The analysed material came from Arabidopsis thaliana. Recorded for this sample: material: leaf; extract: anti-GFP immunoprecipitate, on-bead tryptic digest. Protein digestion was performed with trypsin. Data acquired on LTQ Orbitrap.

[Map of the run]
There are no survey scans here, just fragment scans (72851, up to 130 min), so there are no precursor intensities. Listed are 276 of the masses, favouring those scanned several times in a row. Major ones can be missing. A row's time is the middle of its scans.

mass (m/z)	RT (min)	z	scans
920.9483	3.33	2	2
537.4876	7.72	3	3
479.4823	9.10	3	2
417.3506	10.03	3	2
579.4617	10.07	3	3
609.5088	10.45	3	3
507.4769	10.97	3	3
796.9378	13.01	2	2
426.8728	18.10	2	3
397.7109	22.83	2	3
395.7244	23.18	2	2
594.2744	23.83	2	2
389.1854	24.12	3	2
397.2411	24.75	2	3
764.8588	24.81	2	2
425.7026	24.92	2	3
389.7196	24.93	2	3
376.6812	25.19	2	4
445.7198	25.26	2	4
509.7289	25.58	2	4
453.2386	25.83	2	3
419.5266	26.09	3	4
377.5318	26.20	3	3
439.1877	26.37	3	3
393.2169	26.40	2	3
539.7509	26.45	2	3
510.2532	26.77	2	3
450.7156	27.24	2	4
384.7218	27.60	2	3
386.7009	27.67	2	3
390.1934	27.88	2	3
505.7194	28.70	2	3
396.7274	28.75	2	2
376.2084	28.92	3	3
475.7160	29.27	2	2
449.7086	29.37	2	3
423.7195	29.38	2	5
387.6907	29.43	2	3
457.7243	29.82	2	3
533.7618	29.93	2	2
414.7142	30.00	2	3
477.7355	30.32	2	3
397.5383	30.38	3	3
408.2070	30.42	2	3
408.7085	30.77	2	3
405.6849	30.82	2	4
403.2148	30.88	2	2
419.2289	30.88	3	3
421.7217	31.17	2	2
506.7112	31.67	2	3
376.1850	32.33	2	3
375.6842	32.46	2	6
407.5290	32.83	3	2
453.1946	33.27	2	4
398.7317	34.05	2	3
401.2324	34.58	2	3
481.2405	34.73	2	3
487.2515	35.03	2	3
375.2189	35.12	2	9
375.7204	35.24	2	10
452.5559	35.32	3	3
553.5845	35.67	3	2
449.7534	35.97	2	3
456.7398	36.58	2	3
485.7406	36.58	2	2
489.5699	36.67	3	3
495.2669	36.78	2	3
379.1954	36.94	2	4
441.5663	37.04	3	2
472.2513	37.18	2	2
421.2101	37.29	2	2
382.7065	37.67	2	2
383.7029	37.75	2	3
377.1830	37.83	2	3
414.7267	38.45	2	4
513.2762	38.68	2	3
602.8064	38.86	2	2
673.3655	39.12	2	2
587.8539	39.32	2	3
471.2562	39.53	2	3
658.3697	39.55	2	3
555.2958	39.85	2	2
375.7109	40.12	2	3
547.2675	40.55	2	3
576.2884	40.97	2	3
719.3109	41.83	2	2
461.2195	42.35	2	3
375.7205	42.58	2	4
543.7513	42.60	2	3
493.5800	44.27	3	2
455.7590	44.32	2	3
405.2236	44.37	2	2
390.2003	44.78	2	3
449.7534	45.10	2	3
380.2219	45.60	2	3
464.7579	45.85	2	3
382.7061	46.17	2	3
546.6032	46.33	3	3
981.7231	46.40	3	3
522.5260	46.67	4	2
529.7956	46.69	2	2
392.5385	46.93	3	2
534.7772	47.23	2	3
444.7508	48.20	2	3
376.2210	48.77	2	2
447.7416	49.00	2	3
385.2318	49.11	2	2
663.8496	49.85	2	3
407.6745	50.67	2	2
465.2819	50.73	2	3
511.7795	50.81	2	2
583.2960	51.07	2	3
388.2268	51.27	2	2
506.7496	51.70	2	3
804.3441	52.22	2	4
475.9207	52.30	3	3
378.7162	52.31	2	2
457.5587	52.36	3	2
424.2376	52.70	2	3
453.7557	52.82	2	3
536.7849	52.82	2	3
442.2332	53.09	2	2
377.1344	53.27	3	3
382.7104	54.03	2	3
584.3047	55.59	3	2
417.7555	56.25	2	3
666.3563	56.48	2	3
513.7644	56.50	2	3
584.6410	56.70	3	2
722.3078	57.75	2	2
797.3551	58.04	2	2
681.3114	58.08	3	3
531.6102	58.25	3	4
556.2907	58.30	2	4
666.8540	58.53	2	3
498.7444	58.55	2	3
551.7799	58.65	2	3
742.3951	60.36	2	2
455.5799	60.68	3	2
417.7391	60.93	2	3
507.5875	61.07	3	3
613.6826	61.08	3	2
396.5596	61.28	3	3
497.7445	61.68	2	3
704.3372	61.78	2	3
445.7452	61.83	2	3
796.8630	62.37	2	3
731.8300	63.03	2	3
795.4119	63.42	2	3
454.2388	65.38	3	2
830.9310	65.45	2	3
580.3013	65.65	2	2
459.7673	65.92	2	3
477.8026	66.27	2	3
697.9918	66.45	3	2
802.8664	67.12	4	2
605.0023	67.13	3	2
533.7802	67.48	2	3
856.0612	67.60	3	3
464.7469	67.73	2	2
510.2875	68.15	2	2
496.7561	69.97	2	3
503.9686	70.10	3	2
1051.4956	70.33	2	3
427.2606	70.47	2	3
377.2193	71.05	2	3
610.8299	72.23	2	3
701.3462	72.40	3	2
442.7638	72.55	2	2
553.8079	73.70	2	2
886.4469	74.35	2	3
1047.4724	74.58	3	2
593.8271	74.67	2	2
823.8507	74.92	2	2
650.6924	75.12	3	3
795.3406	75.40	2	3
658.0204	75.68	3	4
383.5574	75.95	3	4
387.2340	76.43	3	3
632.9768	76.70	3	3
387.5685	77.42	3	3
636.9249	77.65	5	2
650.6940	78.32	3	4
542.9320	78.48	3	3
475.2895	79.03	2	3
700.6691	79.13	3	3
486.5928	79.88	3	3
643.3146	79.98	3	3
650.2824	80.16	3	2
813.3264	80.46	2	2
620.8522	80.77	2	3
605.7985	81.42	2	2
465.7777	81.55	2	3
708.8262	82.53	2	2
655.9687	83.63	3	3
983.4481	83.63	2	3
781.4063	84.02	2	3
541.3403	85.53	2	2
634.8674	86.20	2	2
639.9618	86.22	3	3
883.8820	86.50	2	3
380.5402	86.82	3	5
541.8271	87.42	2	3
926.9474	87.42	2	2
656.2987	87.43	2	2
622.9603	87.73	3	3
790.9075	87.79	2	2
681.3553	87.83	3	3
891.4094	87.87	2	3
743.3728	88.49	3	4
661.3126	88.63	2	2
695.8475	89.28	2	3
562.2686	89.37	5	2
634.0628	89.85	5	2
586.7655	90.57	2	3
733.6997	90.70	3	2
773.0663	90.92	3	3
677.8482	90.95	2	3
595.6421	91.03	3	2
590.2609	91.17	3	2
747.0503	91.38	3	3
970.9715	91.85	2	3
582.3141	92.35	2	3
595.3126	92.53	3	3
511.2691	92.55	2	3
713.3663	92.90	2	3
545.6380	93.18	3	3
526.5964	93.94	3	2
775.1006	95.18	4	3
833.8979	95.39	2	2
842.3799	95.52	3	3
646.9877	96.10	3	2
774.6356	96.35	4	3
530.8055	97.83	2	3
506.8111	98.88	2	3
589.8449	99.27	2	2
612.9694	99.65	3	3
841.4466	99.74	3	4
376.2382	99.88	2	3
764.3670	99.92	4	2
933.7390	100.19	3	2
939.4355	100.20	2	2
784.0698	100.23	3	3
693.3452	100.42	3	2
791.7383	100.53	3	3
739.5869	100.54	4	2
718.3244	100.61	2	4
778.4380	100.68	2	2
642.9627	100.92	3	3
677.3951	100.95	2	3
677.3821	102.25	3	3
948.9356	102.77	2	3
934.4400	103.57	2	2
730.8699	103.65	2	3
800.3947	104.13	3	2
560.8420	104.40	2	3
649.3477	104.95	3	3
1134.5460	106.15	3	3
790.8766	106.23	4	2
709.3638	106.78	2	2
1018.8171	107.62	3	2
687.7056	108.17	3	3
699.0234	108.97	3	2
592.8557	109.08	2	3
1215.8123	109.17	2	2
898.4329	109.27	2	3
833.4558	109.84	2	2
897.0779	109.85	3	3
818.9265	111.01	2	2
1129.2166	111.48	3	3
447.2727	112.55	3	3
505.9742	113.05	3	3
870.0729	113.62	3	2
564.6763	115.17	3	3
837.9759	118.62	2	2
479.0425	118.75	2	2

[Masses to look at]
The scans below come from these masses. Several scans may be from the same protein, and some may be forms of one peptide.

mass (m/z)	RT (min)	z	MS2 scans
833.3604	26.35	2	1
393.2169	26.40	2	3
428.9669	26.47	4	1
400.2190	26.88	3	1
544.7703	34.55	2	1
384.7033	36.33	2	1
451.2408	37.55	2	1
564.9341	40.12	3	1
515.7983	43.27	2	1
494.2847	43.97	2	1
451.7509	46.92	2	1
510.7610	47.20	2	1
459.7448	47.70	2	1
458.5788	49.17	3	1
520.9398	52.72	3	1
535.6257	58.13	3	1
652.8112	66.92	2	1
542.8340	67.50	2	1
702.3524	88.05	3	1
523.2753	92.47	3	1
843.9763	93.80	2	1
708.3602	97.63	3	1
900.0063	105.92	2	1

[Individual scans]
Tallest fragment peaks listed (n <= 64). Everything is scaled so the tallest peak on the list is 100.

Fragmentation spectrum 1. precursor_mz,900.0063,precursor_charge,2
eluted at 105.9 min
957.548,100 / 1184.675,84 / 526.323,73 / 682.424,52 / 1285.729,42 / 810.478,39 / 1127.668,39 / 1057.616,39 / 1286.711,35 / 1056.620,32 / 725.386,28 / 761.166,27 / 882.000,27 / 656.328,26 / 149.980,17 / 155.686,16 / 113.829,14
Assignment: ALESLTGAVFQRPPLIS
Chance of being right: 99%
Other candidates: none found
Protein: H/ACA ribonucleoprotein complex subunit 4 (CBF5, Q9LD90)
Peaks accounted for:
526.32 y(5)
682.42 y(6)
725.39 b(8)-H2O
810.48 y(7)
957.55 y(8)
1056.62 y(9)
1057.62 y(9) isotope
1127.67 y(10)
1184.68 y(11)
1285.73 y(12)

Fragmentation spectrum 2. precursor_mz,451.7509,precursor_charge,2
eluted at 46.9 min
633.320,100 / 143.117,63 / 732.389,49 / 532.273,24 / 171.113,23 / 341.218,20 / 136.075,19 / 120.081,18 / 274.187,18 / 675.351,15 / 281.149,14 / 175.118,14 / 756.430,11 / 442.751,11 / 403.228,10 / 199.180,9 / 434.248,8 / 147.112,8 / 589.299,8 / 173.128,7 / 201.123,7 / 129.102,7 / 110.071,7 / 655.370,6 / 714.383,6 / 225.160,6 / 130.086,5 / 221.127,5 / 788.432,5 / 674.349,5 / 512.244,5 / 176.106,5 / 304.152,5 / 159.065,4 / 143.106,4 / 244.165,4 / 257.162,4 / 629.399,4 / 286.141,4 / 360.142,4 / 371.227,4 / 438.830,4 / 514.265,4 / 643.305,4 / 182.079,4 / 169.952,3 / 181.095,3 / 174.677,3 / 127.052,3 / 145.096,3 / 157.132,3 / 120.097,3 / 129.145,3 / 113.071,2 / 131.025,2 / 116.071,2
Assignment: GLVTEEVR
Chance of being right: 99%
Other candidates: none found
Protein: hypothetical protein (AT9943_LOCUS759, A0A5S9TFP6)
Peaks accounted for:
143.12 a(2)
171.11 b(2)
173.13 internal VT-CO
175.12 y(1)
201.12 internal VT
257.16 y(2)-NH3
274.19 y(2)
360.14 internal TEE
371.23 b(4)
403.23 y(3)
514.27 y(4)-H2O
532.27 y(4)
633.32 y(5)
714.38 y(6)-H2O
732.39 y(6)

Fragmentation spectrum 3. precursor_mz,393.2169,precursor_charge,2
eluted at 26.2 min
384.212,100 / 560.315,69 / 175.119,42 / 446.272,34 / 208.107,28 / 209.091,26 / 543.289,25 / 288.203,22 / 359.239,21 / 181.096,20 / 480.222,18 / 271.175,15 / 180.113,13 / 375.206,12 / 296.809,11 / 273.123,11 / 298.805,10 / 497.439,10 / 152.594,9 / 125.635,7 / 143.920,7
Assignment: QPNSAIR
Chance of being right: 98%
Other candidates: none found
Protein: Small ribosomal subunit protein uS12y (RPS23B, P49201) (or a close relative)
Peaks accounted for:
175.12 y(1)
208.11 b(2)-H2O
209.09 b(2)-NH3
271.18 y(2)-NH3
288.20 y(2)
359.24 y(3)
384.21 precursor-H2O++
446.27 y(4)
480.22 b(5)-H2O
543.29 y(5)-NH3
560.32 y(5)

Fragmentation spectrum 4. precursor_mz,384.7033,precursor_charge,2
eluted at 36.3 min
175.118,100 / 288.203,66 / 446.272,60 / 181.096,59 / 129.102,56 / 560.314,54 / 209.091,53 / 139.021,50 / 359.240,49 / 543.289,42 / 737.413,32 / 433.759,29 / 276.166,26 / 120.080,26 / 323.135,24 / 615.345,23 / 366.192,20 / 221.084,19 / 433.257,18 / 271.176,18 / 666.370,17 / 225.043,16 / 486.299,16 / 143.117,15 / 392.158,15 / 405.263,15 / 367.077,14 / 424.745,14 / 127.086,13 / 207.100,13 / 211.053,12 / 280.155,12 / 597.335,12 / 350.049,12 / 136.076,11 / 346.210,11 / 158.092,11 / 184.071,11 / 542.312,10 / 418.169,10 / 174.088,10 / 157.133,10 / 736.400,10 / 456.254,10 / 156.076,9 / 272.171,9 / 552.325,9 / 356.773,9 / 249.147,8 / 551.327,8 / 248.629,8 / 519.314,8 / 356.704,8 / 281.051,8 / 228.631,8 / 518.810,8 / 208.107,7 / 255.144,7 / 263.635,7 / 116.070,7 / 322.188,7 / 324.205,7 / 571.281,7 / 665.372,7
Compared with scan 3, the neutral mass is about 17.03 Da lighter. Shared peaks include that scan's y(1), y(2), y(3), y(4) and y(5).
Assignment: [Gln->pyro-Glu]-QPNSAIR
Chance of being right: 99%
Other candidates: none found
Protein: Small ribosomal subunit protein uS12y (RPS23B, P49201) (or a close relative)
Peaks accounted for:
158.09 y(1)-NH3
175.12 y(1)
181.10 a(2)
209.09 b(2)
271.18 y(2)-NH3
288.20 y(2)
323.14 b(3)
359.24 y(3)
392.16 b(4)-H2O
446.27 y(4)
543.29 y(5)-NH3
560.31 y(5)

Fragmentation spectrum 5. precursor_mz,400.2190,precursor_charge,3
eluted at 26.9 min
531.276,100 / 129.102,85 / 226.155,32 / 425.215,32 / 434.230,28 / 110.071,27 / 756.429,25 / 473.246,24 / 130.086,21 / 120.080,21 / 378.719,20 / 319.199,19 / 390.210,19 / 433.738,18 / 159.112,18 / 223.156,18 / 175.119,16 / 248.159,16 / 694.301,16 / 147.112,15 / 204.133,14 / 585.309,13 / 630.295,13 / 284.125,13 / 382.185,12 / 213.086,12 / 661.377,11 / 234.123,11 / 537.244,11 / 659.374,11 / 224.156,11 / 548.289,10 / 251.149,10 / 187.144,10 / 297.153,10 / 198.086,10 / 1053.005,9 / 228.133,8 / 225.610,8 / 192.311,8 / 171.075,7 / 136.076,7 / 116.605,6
Assignment: QSVQPKPDATK
Chance of being right: 99%
Other candidates: none found
Protein: Zinc finger CCCH domain-containing protein 21 (At2g20280, Q9SK74)
Peaks accounted for:
129.10 y(1)-H2O
130.09 y(1)-NH3
147.11 y(1)
198.09 b(2)-H2O
213.09 internal PD
226.16 internal PK
228.13 internal VQ
248.16 y(2)
284.13 internal PDA
297.15 b(3)-H2O
319.20 y(3)
378.72 y(7)++
425.22 b(4)-H2O
433.74 y(8)-H2O++
434.23 y(4)
531.28 y(5)
659.37 y(6)
756.43 y(7)

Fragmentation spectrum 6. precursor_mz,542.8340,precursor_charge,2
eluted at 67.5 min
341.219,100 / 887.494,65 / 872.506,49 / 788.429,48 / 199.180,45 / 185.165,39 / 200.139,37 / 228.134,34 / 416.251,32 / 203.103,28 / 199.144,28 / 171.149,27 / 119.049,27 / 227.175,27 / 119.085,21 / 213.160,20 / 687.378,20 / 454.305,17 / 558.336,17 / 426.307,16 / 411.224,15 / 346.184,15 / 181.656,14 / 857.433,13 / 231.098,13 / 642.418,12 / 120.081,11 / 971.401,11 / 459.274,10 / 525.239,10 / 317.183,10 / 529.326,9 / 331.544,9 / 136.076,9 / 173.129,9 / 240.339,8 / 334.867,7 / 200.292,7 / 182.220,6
Assignment: IVTEILPATK
Chance of being right: 80%
Other candidates: none found
Protein: Peptide methionine sulfoxide reductase A4, chloroplastic (MSR4, P54150), if the peptide is right
Peaks accounted for:
185.17 a(2)
213.16 b(2)
416.25 y(4)
529.33 y(5)
642.42 y(6)
872.51 y(8)
Probably mixed in: VVVTEVLGGGR (2+), giving b(2) 199.14, y(4) 346.18, y(6) 558.34, y(7) 687.38, y(8) 788.43, y(9) 887.49

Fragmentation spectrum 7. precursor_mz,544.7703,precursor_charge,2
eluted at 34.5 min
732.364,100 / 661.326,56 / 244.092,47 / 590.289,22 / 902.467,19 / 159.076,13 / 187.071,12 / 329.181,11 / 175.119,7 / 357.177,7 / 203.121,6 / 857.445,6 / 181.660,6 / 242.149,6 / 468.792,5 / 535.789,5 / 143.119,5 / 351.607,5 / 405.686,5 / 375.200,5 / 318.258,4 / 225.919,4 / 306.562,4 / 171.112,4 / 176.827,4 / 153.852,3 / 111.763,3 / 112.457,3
Assignment: DAGLAASQAER
Chance of being right: 99%
Other candidates: none found
Protein: Zinc finger CCCH domain-containing protein 21 (At2g20280, Q9SK74)
Peaks accounted for:
143.12 internal GL-CO
159.08 a(2)
171.11 internal GL
175.12 y(1)
187.07 b(2)
242.15 internal AGL
244.09 b(3)
329.18 a(4)
357.18 b(4)
375.20 y(3)
590.29 y(5)
661.33 y(6)
732.36 y(7)
902.47 y(9)

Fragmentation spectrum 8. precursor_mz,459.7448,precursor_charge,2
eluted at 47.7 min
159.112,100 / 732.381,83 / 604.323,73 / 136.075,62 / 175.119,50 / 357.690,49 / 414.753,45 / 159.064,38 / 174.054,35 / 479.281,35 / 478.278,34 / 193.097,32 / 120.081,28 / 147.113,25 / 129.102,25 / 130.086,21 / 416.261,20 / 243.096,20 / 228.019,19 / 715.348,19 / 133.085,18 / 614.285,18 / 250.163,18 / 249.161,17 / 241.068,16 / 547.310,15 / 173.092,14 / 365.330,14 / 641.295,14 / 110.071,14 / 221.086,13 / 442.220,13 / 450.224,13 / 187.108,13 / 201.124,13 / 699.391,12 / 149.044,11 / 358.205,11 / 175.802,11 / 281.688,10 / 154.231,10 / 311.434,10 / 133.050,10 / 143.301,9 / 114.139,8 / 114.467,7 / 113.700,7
Assignment: SVQGMLQR
Chance of being right: 95%
Other candidates: none found
Protein: Exocyst complex component SEC5A (SEC5A, Q8S3U9) (or a close relative)
Peaks accounted for:
159.11 a(2)
175.12 y(1)
187.11 b(2)
416.26 y(3)
604.32 y(5)
732.38 y(6)

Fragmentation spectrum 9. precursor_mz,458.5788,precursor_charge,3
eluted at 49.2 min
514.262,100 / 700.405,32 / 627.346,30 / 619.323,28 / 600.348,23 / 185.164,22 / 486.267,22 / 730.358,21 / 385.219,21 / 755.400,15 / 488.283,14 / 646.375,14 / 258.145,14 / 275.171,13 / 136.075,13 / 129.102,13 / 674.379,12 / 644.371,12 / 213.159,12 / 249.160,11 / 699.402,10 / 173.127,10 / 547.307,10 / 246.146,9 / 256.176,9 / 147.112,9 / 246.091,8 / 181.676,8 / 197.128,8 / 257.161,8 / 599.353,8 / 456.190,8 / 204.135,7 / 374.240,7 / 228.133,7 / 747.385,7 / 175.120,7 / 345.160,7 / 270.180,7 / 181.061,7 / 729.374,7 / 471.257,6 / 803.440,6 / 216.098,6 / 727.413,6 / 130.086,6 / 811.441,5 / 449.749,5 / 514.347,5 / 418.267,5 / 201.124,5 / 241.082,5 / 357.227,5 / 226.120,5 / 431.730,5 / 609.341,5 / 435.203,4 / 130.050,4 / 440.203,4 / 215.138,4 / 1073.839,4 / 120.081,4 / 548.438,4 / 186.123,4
Assignment: RVEELQMNVQK
Chance of being right: 99%
Other candidates: none found
Protein: Small ribosomal subunit protein uS3c (rps3, P56798)
Peaks accounted for:
120.08 b(2)-NH3++
129.10 y(1)-H2O
130.09 y(1)-NH3
147.11 y(1)
228.13 internal VQ
246.09 internal MN
256.18 b(2)
257.16 y(2)-H2O
258.15 y(2)-NH3
275.17 y(2)
345.16 internal MNV
357.23 a(3)
374.24 y(3)
385.22 b(3)
471.26 y(4)-NH3
486.27 a(4)
488.28 y(4)
514.26 b(4)
599.35 a(5)
609.34 b(5)-H2O
619.32 y(5)
627.35 b(5)
727.41 a(6)
730.36 y(6)-NH3
747.39 y(6)
755.40 b(6)

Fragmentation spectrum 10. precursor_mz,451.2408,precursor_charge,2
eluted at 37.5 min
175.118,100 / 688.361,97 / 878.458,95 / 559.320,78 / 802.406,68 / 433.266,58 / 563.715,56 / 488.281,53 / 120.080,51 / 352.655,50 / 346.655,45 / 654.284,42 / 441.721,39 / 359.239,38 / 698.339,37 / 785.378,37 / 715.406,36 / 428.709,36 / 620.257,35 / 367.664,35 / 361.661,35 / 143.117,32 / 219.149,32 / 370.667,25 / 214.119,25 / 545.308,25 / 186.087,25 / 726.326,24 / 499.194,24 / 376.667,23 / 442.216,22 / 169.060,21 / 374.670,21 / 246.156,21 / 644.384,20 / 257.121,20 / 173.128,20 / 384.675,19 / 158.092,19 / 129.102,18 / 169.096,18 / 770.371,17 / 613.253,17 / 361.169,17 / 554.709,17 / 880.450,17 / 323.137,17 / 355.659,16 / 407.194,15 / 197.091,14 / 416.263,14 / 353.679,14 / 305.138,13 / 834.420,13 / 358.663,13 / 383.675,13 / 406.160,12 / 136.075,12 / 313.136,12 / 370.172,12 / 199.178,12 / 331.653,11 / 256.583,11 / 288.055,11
Assignment: VNEAELAR
Chance of being right: 99%
Other candidates: none found
Protein: Exocyst complex component SEC5A (SEC5A, Q8S3U9) (or a close relative)
Peaks accounted for:
158.09 y(1)-NH3
175.12 y(1)
197.09 b(2)-NH3
214.12 b(2)
246.16 y(2)
359.24 y(3)
488.28 y(4)
559.32 y(5)
688.36 y(6)
785.38 y(7)-NH3
802.41 y(7)

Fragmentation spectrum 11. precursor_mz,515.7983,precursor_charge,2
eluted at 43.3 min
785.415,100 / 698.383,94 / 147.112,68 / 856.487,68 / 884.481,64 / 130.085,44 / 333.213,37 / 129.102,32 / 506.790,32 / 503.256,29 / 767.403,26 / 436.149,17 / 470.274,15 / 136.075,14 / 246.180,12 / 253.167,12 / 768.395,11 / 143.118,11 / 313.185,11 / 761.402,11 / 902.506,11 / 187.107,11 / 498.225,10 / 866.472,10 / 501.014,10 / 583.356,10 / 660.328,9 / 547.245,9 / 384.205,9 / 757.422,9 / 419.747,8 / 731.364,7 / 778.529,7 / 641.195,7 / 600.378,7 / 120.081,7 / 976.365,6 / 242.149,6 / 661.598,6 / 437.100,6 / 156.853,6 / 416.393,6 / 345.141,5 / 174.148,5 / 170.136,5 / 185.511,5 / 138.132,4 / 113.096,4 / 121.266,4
Assignment: LRAEIDSVK
Chance of being right: 99%
Other candidates: none found
Peaks accounted for:
129.10 y(1)-H2O
130.09 y(1)-NH3
147.11 y(1)
187.11 internal SV
246.18 y(2)
253.17 b(2)-NH3
333.21 y(3)
384.21 b(7)-H2O++
470.27 b(4)
506.79 precursor-H2O++
583.36 b(5)
698.38 b(6)
757.42 a(7)
761.40 y(7)
767.40 b(7)-H2O
768.40 b(7)-NH3
785.42 b(7)
856.49 a(8)
866.47 b(8)-H2O
884.48 b(8)

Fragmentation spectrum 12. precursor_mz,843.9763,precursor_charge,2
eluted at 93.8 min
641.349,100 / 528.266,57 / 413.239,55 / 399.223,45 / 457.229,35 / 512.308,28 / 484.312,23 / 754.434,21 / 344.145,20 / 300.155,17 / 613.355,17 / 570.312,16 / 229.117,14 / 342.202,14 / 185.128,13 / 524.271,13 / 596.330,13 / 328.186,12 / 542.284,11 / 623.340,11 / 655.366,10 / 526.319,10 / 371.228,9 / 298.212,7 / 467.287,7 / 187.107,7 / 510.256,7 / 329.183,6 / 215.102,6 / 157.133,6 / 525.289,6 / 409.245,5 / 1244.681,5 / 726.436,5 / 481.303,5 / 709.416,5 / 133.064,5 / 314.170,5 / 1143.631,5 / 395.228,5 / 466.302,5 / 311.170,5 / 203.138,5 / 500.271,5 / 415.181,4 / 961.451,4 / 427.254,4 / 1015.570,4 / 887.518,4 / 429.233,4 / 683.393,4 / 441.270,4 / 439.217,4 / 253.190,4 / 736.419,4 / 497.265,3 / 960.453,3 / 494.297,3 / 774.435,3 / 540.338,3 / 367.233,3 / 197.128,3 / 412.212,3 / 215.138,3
Assignment: none found

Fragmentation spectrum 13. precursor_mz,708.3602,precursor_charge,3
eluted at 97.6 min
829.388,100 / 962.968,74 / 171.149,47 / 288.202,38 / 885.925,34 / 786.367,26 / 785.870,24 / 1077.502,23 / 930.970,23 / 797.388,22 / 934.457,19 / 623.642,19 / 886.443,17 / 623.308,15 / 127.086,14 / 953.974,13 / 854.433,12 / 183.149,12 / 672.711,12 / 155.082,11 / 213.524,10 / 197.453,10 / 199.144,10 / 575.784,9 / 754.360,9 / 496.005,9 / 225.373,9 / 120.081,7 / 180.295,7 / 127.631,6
Assignment: VVGPISGADLHGMLEM[Oxidation]PDLR
Chance of being right: 50%
Other candidates: VVGPISGADLHGM[Oxidation]LEMPDLR 40%
Positional isomers that this scan does not fully resolve.
Protein: Desmoglein-1 (DSG1, Q02413, Homo sapiens), a common contaminant
Peaks accounted for (best match):
127.09 internal GP-CO
155.08 internal GP
171.15 a(2)
199.14 b(2)
288.20 y(2)
623.31 y(17)+++
623.64 y(17)+++ isotope
785.87 y(14)++
786.37 y(14)++ isotope
797.39 y(15)-CH4SO++
829.39 y(15)++
885.93 y(16)++
930.97 y(18)-CH4SO++
934.46 y(17)++
962.97 y(18)++
1077.50 y(9)

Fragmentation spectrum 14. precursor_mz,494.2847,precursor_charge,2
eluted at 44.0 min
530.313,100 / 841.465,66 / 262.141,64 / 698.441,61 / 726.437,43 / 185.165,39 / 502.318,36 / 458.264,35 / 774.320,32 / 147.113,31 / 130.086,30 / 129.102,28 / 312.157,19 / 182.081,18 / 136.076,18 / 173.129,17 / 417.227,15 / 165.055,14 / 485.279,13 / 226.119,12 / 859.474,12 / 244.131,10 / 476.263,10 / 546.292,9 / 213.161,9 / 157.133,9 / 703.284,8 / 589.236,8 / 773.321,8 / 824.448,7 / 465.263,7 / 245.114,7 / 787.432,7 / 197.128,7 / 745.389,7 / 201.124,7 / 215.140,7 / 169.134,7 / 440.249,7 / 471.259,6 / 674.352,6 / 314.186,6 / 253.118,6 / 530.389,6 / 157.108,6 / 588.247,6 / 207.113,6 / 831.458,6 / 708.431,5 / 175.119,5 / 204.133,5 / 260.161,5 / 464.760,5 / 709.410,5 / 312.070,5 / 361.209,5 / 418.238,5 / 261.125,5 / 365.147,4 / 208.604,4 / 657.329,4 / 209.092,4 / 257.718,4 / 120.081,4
Assignment: RPYIPVDK
Chance of being right: 99%
Other candidates: none found
Protein: ATP synthase gamma chain 1, chloroplastic (ATPC1, Q01908)
Peaks accounted for:
129.10 y(1)-H2O
130.09 y(1)-NH3
136.08 imm(Y)
147.11 y(1)
169.13 internal PV-CO
197.13 internal PV
244.13 y(2)-H2O
245.11 y(2)-NH3
261.13 internal PY
262.14 y(2)
312.16 internal PVD
314.19 b(5)++
361.21 y(3)
417.23 b(3)
440.25 y(4)-H2O
458.26 y(4)
471.26 internal PYIP
485.28 precursor-H2O++
502.32 a(4)
530.31 b(4)
698.44 a(6)
708.43 b(6)-H2O
709.41 b(6)-NH3
726.44 b(6)
824.45 b(7)-NH3
831.46 y(7)
841.47 b(7)

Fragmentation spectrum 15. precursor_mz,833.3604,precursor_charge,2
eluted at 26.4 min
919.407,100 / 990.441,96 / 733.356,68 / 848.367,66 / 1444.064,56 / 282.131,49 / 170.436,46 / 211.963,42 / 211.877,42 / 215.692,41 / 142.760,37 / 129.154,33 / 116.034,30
Assignment: MGQSGNTAADGNTGQEK
Chance of being right: 90%
Other candidates: none found
Protein: hypothetical protein (AT9943_LOCUS21765, A0A7G2FJE9)
Peaks accounted for:
733.36 y(7)
848.37 y(8)
919.41 y(9)
990.44 y(10)

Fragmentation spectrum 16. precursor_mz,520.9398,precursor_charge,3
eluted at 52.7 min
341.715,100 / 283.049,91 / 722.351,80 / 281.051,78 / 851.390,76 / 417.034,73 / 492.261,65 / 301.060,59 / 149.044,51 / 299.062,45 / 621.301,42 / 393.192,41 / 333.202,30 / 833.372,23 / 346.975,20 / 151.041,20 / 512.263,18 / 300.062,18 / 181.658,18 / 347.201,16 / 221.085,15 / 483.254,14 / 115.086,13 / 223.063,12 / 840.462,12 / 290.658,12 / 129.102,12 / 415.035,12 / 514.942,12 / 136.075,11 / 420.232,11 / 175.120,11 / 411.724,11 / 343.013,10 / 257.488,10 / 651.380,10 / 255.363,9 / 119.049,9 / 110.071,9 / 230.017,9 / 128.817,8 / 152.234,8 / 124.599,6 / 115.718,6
Assignment: KKENPLETEVMSR
Chance of being right: 99%
Other candidates: none found
Protein: Uncharacterized protein (At1g56660, A0A384KN78)
Peaks accounted for:
129.10 b(2)++
175.12 y(1)
290.66 b(5)-NH3++
347.20 b(6)-NH3++
393.19 y(3)
411.72 b(7)-NH3++
420.23 b(7)++
483.25 b(4)-NH3
492.26 y(4)
514.94 precursor-H2O+++
621.30 y(5)
722.35 y(6)
833.37 y(7)-H2O
851.39 y(7)

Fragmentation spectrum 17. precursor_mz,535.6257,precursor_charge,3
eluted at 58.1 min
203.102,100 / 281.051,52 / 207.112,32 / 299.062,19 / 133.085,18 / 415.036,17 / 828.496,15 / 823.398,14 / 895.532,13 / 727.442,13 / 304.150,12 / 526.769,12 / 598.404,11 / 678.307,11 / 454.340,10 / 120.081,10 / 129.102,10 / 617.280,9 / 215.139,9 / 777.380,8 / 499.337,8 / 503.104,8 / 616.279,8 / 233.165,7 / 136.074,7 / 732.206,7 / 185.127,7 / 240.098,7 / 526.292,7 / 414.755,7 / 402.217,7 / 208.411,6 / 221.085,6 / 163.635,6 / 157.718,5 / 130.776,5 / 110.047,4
Assignment: KFDGETVTEVVRPK
Chance of being right: 90%
Other candidates: none found
Protein: Uncharacterized protein AT4g22290 (At4g22290, O49634)
Peaks accounted for:
120.08 imm(F)
129.10 y(1)-H2O
414.76 y(7)++
499.34 y(4)
598.40 y(5)
678.31 b(6)
727.44 y(6)
777.38 b(7)
828.50 y(7)

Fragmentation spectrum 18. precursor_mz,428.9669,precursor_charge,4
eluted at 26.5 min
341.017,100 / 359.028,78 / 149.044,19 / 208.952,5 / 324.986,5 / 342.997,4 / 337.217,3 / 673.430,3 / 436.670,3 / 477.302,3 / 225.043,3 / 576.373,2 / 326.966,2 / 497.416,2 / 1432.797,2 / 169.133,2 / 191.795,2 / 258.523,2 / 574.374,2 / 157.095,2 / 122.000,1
Assignment: KHDDSSDSPAPVTTKK
Chance of being right: 90%
Other candidates: none found
Protein: H/ACA ribonucleoprotein complex subunit 4 (CBF5, Q9LD90)
Peaks accounted for:
337.22 y(6)++
436.67 b(8)++
477.30 y(4)
576.37 y(5)
673.43 y(6)

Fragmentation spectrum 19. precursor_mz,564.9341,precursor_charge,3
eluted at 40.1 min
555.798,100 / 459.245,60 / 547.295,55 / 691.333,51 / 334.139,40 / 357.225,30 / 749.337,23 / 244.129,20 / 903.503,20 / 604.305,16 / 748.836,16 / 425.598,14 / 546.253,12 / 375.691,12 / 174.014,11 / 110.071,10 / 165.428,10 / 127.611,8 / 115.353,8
Assignment: no peptide assigned

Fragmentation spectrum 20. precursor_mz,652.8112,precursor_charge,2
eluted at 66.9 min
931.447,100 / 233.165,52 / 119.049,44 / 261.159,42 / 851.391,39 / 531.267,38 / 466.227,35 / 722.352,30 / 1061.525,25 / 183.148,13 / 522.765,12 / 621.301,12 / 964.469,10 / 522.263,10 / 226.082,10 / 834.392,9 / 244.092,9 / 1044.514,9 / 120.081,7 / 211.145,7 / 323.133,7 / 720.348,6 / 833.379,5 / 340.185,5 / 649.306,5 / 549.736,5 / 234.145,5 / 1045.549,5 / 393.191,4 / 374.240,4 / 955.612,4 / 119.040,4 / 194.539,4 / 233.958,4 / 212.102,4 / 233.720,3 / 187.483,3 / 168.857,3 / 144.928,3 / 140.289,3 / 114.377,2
Compared with scan 16, this peptide measures about 256.19 Da lighter. Recurring here: scan 16's y(3), y(5), y(6) and y(7).
Assignment: ENPLETEVMSR
Chance of being right: 99%
Other candidates: none found
Protein: Uncharacterized protein (At1g56660, A0A384KN78)
Peaks accounted for:
226.08 b(2)-H2O
244.09 b(2)
323.13 b(3)-H2O
340.19 internal PLE
393.19 y(3)
522.26 y(9)-H2O++
522.77 y(9)-H2O++ isotope
531.27 y(9)++
621.30 y(5)
722.35 y(6)
833.38 y(7)-H2O
851.39 y(7)
964.47 y(8)
1061.53 y(9)

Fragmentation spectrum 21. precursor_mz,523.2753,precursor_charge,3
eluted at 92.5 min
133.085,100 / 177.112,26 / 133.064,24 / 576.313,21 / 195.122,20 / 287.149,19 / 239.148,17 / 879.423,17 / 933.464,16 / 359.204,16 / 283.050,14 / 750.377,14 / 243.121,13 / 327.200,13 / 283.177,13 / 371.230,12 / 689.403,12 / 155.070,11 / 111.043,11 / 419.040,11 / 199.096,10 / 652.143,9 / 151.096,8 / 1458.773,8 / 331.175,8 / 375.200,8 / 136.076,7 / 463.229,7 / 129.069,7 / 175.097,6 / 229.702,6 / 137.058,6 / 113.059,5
Assignment: KGYNIIEDLYSPR
Chance of being right: 99%
Other candidates: none found
Protein: Importin beta-like SAD2 (SAD2, F4IRR2)
Peaks accounted for:
136.08 imm(Y)
175.10 b(3)++
331.18 b(3)-H2O
359.20 y(3)
463.23 b(4)
576.31 b(5)
689.40 b(6)
750.38 y(6)
879.42 y(7)
933.46 b(8)

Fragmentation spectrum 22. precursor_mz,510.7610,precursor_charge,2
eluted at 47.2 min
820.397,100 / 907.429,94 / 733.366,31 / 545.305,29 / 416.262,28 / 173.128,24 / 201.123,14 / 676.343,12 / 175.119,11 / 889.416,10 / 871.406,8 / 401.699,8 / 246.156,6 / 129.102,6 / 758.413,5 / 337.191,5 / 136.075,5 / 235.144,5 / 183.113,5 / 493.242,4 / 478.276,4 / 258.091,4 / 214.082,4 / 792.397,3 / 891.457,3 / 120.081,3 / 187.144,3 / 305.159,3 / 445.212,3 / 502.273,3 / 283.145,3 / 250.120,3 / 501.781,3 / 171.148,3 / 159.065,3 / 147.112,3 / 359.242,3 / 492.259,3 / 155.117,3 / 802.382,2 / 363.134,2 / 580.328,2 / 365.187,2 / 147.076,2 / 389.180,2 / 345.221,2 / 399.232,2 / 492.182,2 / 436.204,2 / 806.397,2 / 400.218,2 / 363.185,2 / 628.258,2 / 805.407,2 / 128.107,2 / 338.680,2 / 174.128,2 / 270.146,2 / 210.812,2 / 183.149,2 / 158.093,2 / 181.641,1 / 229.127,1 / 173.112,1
Assignment: ISSGMEGIAR
Chance of being right: 99%
Other candidates: none found
Protein: Small ribosomal subunit protein uS3c (rps3, P56798)
Peaks accounted for:
158.09 y(1)-NH3
173.13 a(2)
175.12 y(1)
183.11 b(2)-H2O
201.12 b(2)
229.13 y(2)-NH3
246.16 y(2)
270.15 b(3)-H2O
338.68 y(6)++
359.24 y(3)
363.13 internal SSGM
399.23 y(4)-NH3
401.70 y(8)-H2O++
416.26 y(4)
445.21 y(9)-H2O++
545.31 y(5)
676.34 y(6)
733.37 y(7)
802.38 y(8)-H2O
820.40 y(8)
889.42 y(9)-H2O
907.43 y(9)

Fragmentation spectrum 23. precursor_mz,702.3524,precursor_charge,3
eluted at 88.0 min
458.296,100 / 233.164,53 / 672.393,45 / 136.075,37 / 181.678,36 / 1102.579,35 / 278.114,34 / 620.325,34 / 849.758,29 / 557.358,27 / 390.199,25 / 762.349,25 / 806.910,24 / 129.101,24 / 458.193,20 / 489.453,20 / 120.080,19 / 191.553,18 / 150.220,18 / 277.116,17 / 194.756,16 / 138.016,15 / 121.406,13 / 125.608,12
Assignment: YNINEQLQTDDVDVPLTK
Chance of being right: 90%
Other candidates: none found
Protein: ATP synthase gamma chain 1, chloroplastic (ATPC1, Q01908)
Peaks accounted for:
129.10 y(1)-H2O
136.08 imm(Y)
278.11 b(2)
458.30 y(4)
557.36 y(5)
672.39 y(6)
762.35 b(6)
1102.58 y(10)

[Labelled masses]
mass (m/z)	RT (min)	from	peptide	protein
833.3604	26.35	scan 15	MGQSGNTAADGNTGQEK	hypothetical protein (A0A7G2FJE9)
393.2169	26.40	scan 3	QPNSAIR	RPS23B (or a close relative)
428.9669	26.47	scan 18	KHDDSSDSPAPVTTKK	CBF5
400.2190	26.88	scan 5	QSVQPKPDATK	At2g20280
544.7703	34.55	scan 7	DAGLAASQAER	At2g20280
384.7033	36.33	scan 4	[Gln->pyro-Glu]-QPNSAIR	RPS23B (or a close relative)
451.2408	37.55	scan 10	VNEAELAR	SEC5A (or a close relative)
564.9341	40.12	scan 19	unknown	-
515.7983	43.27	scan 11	LRAEIDSVK	-
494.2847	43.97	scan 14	RPYIPVDK	ATPC1
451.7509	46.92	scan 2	GLVTEEVR	hypothetical protein (A0A5S9TFP6)
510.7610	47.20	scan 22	ISSGMEGIAR	rps3
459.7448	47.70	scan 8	SVQGMLQR	SEC5A (or a close relative)
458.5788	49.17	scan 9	RVEELQMNVQK	rps3
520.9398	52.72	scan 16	KKENPLETEVMSR	Uncharacterized protein (A0A384KN78)
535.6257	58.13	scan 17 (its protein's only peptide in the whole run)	KFDGETVTEVVRPK	Uncharacterized protein AT4g22290 (O49634) (rests on one peptide)
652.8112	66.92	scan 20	ENPLETEVMSR	Uncharacterized protein (A0A384KN78)
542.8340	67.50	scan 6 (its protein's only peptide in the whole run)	IVTEILPATK (uncertain)	MSR4, if the peptide is right (rests on one peptide)
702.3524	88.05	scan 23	YNINEQLQTDDVDVPLTK	ATPC1
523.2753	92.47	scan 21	KGYNIIEDLYSPR	SAD2
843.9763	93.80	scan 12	unknown	-
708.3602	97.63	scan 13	VVGPISGADLHGMLEM[Oxidation]PDLR (site uncertain)	DSG1 of Homo sapiens, a contaminant
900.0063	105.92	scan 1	ALESLTGAVFQRPPLIS	CBF5

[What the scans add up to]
- Scans 1 and 18: 2 peptides of H/ACA ribonucleoprotein complex subunit 4 (CBF5, Q9LD90). These scans cover residues 163-179 and 443-458 of its 565 residues.
- Scans 5 and 7: 2 peptides of Zinc finger CCCH domain-containing protein 21 (At2g20280, Q9SK74). These scans cover residues 43-53 and 254-264 of its 371 residues.
- Scans 8 and 10: 2 peptides of Exocyst complex component SEC5A (SEC5A, Q8S3U9). These scans cover residues 138-145 and 338-345 of its 1090 residues. Each could also come from a close relative.
- Scans 9 and 22: 2 peptides of Small ribosomal subunit protein uS3c (rps3, P56798). These scans cover residues 53-62 and 91-101 of its 218 residues.
- Scans 14 and 23: 2 peptides of ATP synthase gamma chain 1, chloroplastic (ATPC1, Q01908). These scans cover residues 103-120 and 180-187 of its 373 residues.
- Scans 16 and 20: 2 peptides of Uncharacterized protein (At1g56660, A0A384KN78). These scans cover residues 382-394 of its 522 residues.